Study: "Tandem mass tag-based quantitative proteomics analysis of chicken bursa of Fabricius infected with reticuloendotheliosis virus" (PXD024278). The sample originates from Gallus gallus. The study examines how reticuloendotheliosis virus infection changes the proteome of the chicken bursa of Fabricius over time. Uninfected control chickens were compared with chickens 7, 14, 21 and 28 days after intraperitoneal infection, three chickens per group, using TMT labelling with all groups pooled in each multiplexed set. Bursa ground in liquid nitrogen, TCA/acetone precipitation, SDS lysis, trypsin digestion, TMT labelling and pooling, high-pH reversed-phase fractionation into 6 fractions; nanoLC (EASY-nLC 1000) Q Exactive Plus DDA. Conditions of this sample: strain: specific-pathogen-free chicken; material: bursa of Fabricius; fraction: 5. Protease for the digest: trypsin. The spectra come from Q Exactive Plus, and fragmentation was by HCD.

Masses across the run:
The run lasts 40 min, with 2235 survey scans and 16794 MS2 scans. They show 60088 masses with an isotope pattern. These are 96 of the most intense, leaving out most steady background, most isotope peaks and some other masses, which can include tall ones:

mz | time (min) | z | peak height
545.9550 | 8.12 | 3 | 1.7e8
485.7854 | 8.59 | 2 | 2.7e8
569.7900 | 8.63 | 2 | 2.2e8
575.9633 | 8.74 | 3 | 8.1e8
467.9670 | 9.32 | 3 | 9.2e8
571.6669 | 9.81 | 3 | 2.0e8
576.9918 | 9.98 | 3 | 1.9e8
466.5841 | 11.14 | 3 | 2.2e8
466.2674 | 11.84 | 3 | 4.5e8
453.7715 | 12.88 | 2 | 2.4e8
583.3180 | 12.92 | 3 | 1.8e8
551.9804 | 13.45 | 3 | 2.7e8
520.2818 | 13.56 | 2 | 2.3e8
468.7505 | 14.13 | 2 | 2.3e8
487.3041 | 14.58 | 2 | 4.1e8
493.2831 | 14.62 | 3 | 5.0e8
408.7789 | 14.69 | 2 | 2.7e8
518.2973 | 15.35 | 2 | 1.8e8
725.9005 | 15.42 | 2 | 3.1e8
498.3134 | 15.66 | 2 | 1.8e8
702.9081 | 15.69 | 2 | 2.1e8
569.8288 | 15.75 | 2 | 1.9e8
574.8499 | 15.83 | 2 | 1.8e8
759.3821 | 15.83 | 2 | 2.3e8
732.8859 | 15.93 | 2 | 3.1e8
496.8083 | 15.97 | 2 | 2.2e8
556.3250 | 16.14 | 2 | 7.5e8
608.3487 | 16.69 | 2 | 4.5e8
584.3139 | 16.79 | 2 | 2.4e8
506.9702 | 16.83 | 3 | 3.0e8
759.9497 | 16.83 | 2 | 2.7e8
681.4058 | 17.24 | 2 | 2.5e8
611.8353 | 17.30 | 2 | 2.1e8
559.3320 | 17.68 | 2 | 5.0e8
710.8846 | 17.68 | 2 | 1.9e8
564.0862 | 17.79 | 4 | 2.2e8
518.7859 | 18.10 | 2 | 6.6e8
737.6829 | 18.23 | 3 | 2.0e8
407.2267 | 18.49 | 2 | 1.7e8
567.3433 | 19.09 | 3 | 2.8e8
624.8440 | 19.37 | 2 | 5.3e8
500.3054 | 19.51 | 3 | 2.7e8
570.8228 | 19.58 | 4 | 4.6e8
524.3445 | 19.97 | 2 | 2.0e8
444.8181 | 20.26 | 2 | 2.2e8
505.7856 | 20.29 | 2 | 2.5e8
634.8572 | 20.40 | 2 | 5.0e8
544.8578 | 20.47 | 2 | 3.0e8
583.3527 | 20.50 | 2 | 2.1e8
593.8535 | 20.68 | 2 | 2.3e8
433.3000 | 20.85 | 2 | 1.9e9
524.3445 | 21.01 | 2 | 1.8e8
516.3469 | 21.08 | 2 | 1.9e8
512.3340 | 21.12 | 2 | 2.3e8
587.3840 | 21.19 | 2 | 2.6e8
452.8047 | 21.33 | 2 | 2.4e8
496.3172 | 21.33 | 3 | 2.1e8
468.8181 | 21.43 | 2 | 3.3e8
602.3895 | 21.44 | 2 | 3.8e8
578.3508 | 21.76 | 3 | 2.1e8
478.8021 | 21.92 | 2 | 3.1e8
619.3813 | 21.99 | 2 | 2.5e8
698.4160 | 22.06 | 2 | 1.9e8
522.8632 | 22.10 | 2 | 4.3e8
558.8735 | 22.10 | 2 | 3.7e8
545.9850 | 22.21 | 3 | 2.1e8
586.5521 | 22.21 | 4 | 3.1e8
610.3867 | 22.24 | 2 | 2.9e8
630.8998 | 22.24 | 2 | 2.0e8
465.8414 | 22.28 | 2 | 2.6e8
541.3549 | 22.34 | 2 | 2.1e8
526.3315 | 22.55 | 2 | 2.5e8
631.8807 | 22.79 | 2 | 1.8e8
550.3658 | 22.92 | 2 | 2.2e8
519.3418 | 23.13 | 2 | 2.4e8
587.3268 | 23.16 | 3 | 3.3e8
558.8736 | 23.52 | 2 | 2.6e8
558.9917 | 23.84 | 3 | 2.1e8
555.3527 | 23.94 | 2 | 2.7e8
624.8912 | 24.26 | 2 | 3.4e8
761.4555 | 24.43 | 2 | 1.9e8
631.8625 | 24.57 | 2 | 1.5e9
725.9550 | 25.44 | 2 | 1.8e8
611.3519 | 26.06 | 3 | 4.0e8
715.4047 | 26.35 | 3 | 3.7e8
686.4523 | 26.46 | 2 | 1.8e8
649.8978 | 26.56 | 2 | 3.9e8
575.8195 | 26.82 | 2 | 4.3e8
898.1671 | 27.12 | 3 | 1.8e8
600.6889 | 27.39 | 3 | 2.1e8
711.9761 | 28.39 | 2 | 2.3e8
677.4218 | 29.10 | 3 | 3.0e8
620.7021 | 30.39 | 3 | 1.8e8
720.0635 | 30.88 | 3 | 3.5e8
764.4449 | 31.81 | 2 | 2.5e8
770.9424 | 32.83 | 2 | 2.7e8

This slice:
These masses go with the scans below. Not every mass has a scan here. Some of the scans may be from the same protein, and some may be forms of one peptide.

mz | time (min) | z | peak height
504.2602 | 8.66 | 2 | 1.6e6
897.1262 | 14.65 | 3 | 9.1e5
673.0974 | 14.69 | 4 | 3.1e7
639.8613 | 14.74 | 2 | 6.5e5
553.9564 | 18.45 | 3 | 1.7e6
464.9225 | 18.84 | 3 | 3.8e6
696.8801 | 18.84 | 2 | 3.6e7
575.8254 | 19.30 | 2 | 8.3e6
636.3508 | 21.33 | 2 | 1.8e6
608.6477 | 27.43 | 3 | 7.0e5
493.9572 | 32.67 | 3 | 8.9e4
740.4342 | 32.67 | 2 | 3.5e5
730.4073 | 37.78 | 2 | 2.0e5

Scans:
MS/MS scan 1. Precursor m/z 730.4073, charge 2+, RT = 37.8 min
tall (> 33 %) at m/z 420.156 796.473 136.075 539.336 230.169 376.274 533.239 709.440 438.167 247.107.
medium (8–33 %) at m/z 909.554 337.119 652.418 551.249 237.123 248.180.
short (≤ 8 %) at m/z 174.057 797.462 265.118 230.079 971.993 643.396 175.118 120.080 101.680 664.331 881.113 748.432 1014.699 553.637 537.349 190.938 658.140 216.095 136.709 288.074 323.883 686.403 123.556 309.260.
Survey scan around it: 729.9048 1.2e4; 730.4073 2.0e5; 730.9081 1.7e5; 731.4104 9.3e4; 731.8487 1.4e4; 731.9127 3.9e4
Peptide candidates:
1) [Acetyl]-MYTLLSGLYK[TMT6plex] [99%]
Peak identities:
- immonium Y, 136.075
- b1, 174.057
- whole tag, 230.169
- internal-YT-CO, 237.123
- internal-YT-H2O, 247.107
- internal-YT, 265.118
- b2, 337.119
- y1, 376.274
- b3-H2O, 420.156
- b3, 438.167
- b4-H2O, 533.239
- y2, 539.336
- b4, 551.249
- y3, 652.418
- b5, 664.331
- y4, 709.440
- y5, 796.473
- y6, 909.554

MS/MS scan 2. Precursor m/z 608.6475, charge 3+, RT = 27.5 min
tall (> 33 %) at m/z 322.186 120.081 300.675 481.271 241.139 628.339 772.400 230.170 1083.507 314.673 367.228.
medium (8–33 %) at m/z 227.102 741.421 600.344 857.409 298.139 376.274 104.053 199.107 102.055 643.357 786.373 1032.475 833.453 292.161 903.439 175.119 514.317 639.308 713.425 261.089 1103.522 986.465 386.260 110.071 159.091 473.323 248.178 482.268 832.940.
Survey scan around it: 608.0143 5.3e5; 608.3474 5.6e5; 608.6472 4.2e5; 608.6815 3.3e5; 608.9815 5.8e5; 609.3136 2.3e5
Peptide candidates:
1) [TMT6plex]-HNFLPEAFTTDFR [99%]
Peak identities:
- immonium E, 102.055
- immonium H, 110.071
- immonium F, 120.081
- y1, 175.119
- internal-PE-CO, 199.107
- internal-PE, 227.102
- whole tag, 230.170
- b2(2+), 241.139
- internal-PEA, 298.139
- b3(2+), 314.673
- y2, 322.186
- b1, 367.228
- b2, 481.271
- a3, 600.344
- b3, 628.339
- y5, 639.308
- a4, 713.425
- b4, 741.421
- y6, 786.373
- y7, 857.409
- y9, 1083.507

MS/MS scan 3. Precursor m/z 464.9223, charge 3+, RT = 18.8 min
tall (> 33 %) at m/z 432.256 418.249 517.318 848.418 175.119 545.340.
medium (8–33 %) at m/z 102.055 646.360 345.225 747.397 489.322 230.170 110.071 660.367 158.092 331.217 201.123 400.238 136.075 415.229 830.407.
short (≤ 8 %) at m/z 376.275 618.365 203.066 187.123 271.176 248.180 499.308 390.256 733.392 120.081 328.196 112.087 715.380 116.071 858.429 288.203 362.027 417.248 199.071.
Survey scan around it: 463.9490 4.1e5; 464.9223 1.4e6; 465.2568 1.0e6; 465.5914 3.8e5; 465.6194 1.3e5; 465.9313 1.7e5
Peptide candidates:
1) [TMT6plex]-TSVESDISGLR [99%]
Peak identities:
- immonium E, 102.055
- immonium R-NH3, 112.087
- y1-NH3, 158.092
- y1, 175.119
- internal-IS, 201.123
- internal-SD, 203.066
- whole tag, 230.170
- y2-NH3, 271.176
- y2, 288.203
- y3-NH3, 328.196
- b1, 331.217
- y3, 345.225
- a2, 390.256
- b2-H2O, 400.238
- y4-NH3, 415.229
- b2, 418.249
- y4, 432.256
- a3, 489.322
- b3-H2O, 499.308
- b3, 517.318
- y5, 545.340
- a4, 618.365
- b4, 646.360
- y6, 660.367
- b5-H2O, 715.380
- b5, 733.392
- y7, 747.397
- b6-H2O, 830.407
- b6, 848.418
- y8-H2O, 858.429

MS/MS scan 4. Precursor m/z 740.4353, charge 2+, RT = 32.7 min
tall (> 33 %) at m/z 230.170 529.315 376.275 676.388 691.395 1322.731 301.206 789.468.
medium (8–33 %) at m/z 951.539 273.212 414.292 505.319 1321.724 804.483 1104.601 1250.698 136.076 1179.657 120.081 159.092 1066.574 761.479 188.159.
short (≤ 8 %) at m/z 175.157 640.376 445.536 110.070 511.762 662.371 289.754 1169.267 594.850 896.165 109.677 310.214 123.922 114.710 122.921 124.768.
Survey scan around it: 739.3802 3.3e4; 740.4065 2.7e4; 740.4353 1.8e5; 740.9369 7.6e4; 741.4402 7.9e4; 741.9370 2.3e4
Peptide candidates:
1) [TMT6plex]-ALDFIWEK[TMT6plex] [99%]
Peak identities:
- immonium F, 120.081
- immonium W, 159.092
- whole tag, 230.170
- a1, 273.212
- b1, 301.206
- y1, 376.275
- b2, 414.292
- y2, 505.319
- b3, 529.315
- b4, 676.388
- y3, 691.395
- a5, 761.479
- b5, 789.468
- y4, 804.483
- y5, 951.539
- y6, 1066.574
- b7, 1104.601
- y7, 1179.657

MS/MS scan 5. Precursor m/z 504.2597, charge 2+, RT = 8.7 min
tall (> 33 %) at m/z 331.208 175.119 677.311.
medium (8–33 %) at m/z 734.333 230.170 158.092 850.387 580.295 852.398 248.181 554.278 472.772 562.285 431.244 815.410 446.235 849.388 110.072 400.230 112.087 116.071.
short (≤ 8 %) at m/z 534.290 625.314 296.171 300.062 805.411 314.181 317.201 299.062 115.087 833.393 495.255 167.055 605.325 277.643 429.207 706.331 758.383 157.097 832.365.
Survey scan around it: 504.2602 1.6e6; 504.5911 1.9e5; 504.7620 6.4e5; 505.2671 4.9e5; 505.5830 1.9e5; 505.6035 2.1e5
Peptide candidates:
1) [TMT6plex]-SNMN[Deamidated]GVR [99%]
Peak identities:
- immonium R-NH3, 112.087
- internal-GV, 157.097
- y1-NH3, 158.092
- y1, 175.119
- whole tag, 230.170
- y3-NH3, 314.181
- b1, 317.201
- y3, 331.208
- y4-NH3, 429.207
- b2, 431.244
- y4, 446.235
- precursor-H2O(2+), 495.255
- a3, 534.290
- b3, 562.285
- b4, 677.311
- b5, 734.333
- a6, 805.411
- b6, 833.393

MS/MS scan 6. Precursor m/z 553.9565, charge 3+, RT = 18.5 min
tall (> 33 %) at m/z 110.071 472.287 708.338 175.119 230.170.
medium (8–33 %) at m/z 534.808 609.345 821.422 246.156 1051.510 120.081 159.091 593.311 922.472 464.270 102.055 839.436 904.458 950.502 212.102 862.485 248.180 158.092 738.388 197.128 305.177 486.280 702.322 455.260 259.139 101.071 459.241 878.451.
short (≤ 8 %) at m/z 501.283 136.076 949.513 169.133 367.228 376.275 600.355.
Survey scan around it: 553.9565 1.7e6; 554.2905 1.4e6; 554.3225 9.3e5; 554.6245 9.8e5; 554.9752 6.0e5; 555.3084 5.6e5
Peptide candidates:
1) [TMT6plex]-SFEDLTEHPVTR [99%]
Peak identities:
- immonium E, 102.055
- immonium H, 110.071
- immonium F, 120.081
- y1-NH3, 158.092
- internal-PV-CO, 169.133
- y1, 175.119
- internal-PV, 197.128
- whole tag, 230.170
- y2-NH3, 259.139
- y5(2+), 305.177
- y4-NH3, 455.260
- b2, 464.270
- y4, 472.287
- b3, 593.311
- y5, 609.345
- b4, 708.338
- y6, 738.388
- b5, 821.422
- y7, 839.436
- b6-H2O, 904.458
- b6, 922.472
- b7, 1051.510

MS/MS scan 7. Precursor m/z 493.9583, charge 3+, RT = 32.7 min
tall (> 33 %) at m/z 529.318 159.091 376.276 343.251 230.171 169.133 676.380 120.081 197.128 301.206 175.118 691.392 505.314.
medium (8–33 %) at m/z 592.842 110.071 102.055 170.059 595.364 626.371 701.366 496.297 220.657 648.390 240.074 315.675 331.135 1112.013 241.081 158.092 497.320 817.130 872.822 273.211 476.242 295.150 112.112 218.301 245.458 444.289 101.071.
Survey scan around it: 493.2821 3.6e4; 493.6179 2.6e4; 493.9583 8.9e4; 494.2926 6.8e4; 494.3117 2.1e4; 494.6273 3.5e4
The same neutral mass as scan 4, at another charge and at about the same time. Recurring here: that scan's b1, b3, b4, y1, y2 and y3.
Peptide candidates:
1) [TMT6plex]-ALDFIWEK[TMT6plex] [99%]
Peak identities:
- immonium E, 102.055
- immonium F, 120.081
- immonium W, 159.091
- whole tag, 230.171
- a1, 273.211
- b1, 301.206
- y1, 376.276
- y2, 505.314
- b3, 529.318
- a4, 648.390
- b4, 676.380
- y3, 691.392

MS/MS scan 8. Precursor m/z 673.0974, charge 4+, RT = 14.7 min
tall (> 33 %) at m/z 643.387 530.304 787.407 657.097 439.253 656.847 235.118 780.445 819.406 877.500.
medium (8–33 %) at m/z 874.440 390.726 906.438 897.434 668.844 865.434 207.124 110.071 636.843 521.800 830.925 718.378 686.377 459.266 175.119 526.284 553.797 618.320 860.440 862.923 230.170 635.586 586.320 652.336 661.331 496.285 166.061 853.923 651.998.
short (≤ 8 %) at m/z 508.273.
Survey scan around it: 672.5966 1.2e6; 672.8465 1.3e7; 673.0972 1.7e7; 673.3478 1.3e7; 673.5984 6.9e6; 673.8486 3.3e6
Peptide candidates:
1) [TMT6plex]-QM[Oxidation]EK[TMT6plex]DETVSDSSPHIANIGR selected as M+1 [99%]
Peak identities:
- immonium H, 110.071
- y1, 175.119
- internal-PH-CO, 207.124
- whole tag, 230.170
- internal-PH, 235.118
- y7(2+), 390.726
- y8(2+), 439.253
- y4, 459.266
- b4(2+), 496.285
- y10(2+), 526.284
- y5, 530.304
- b5(2+), 553.797
- b6(2+), 618.320
- y6, 643.387
- precursor-CH4SO(4+), 656.847
- precursor-CH4SO(4+) isotope, 657.097
- b7(2+), 668.844
- b8(2+), 718.378
- y7, 780.445
- b10(2+), 819.406
- b11-H2O(2+), 853.923
- b11(2+), 862.923
- y8, 877.500
- b12-H2O(2+), 897.434
- b12(2+), 906.438

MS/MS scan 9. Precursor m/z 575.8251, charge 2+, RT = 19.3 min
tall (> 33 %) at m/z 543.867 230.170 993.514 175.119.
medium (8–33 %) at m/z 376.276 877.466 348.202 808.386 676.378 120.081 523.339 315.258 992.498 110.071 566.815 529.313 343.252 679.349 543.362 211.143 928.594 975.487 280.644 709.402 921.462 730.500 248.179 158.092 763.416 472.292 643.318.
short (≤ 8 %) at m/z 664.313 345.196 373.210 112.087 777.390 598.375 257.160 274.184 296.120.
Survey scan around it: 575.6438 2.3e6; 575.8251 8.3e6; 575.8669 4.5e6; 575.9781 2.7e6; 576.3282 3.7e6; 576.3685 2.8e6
Peptide candidates:
1) [TMT6plex]-IEGFSNVR [99%]
Peak identities:
- immonium R-NH3, 112.087
- immonium F, 120.081
- y1-NH3, 158.092
- y1, 175.119
- whole tag, 230.170
- y2-NH3, 257.160
- y2, 274.184
- a1, 315.258
- b1, 343.252
- b2, 472.292
- b3, 529.313
- precursor-H2O(2+), 566.815
- b4, 676.378
- y6, 679.349
- b5, 763.416
- y7, 808.386
- b6, 877.466

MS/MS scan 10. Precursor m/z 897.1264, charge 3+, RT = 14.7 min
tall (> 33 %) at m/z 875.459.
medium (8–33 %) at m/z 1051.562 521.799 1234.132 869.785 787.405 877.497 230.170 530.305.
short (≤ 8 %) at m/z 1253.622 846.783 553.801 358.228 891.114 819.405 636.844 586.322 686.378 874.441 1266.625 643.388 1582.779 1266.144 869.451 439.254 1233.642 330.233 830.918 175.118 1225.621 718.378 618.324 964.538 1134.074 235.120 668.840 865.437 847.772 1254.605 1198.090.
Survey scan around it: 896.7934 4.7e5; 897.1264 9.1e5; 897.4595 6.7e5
Peptide candidates:
1) [TMT6plex]-QM[Oxidation]EK[TMT6plex]DETVSDSSPHIANIGR selected as M+1 [99%]
Peak identities:
- y1, 175.118
- whole tag, 230.170
- a1, 330.233
- b1, 358.228
- y8(2+), 439.254
- y5, 530.305
- b5(2+), 553.801
- b6(2+), 618.324
- y6, 643.388
- b7(2+), 668.840
- b8(2+), 718.378
- b10(2+), 819.405
- precursor-CH4SO(3+), 875.459
- y8, 877.497
- precursor-NH3(3+), 891.114
- y9, 964.538
- y10, 1051.562
- y12, 1253.622
- y15, 1582.779

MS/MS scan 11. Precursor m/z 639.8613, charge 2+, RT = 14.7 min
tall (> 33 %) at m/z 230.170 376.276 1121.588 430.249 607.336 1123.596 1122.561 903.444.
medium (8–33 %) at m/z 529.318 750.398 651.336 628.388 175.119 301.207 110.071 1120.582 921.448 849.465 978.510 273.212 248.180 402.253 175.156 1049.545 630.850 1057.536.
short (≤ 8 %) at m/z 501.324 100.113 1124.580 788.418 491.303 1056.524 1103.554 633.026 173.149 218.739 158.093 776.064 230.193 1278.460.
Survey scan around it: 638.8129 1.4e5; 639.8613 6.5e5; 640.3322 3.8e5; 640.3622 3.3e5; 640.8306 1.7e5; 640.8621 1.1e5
Peptide candidates:
1) [TMT6plex]-AEVVC[Carbamidomethyl]DK[TMT6plex] [95%]
Peak identities:
- whole tag, 230.170
- a1, 273.212
- b1, 301.207
- y1, 376.276
- a2, 402.253
- b2, 430.249
- y2, 491.303
- a3, 501.324
- b3, 529.318
- b4, 628.388
- precursor-H2O(2+), 630.850
- y3, 651.336
- y4, 750.398
- b5, 788.418
- y5, 849.465
- b6, 903.444
- y6, 978.510

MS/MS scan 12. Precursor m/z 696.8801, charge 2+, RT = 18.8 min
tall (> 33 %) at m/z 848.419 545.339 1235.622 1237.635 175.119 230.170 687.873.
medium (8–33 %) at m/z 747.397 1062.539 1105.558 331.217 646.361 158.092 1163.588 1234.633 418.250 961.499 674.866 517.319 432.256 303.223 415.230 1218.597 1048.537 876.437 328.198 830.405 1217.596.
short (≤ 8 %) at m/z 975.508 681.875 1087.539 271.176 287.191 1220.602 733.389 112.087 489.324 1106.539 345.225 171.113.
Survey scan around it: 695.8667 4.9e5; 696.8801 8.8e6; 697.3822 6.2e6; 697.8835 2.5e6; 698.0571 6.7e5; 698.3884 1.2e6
Same neutral mass as scan 3, in a different charge state and at about the same time. Shared peaks include that scan's b4, b5, b6, y1, y3, y4, y5 and y7.
Peptide candidates:
1) [TMT6plex]-TSVESDISGLR [99%]
Peak identities:
- immonium R-NH3, 112.087
- y1-NH3, 158.092
- internal-GL, 171.113
- y1, 175.119
- whole tag, 230.170
- y2-NH3, 271.176
- a1, 303.223
- y3-NH3, 328.198
- b1, 331.217
- y3, 345.225
- y4-NH3, 415.230
- b2, 418.250
- y4, 432.256
- a3, 489.324
- b3, 517.319
- y5, 545.339
- b4, 646.361
- precursor-H2O(2+), 687.873
- b5, 733.389
- y7, 747.397
- b6-H2O, 830.405
- b6, 848.419
- y8, 876.437
- b7, 961.499
- y9, 975.508
- b8, 1048.537
- y10, 1062.539
- b9-H2O, 1087.539
- b9, 1105.558

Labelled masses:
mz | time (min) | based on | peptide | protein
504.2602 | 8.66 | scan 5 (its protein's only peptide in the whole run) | [TMT6plex]-SNMN[Deamidated]GVR | MGEA5 (rests on one peptide)
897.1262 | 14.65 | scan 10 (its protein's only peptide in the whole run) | [TMT6plex]-QM[Oxidation]EK[TMT6plex]DETVSDSSPHIANIGR selected as M+1 | CAPZB (rests on one peptide)
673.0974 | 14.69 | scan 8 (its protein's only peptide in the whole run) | [TMT6plex]-QM[Oxidation]EK[TMT6plex]DETVSDSSPHIANIGR selected as M+1 | CAPZB (rests on one peptide)
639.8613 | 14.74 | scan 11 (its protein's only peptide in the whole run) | [TMT6plex]-AEVVC[Carbamidomethyl]DK[TMT6plex] | CD55 (rests on one peptide)
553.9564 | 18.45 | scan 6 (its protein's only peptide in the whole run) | [TMT6plex]-SFEDLTEHPVTR | ADAM17 (rests on one peptide)
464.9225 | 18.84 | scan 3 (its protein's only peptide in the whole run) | [TMT6plex]-TSVESDISGLR | KRT18 (or a close relative) (rests on one peptide)
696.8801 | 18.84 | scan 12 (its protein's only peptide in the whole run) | [TMT6plex]-TSVESDISGLR | KRT18 (or a close relative) (rests on one peptide)
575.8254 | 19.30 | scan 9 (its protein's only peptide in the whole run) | [TMT6plex]-IEGFSNVR | GIPC1 (rests on one peptide)
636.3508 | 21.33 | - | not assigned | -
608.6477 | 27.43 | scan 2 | [TMT6plex]-HNFLPEAFTTDFR | EDEM3
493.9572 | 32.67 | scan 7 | [TMT6plex]-ALDFIWEK[TMT6plex] | EDEM3
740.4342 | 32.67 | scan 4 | [TMT6plex]-ALDFIWEK[TMT6plex] | EDEM3
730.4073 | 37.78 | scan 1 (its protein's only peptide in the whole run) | [Acetyl]-MYTLLSGLYK[TMT6plex] | ARFRP1 (rests on one peptide)

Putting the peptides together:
- Scans 2, 4 and 7: 2 peptides of alpha-1,2-Mannosidase (EDEM3, A0A8V0YJ07). These scans cover residues 256-263 and 383-395 of its 949 residues.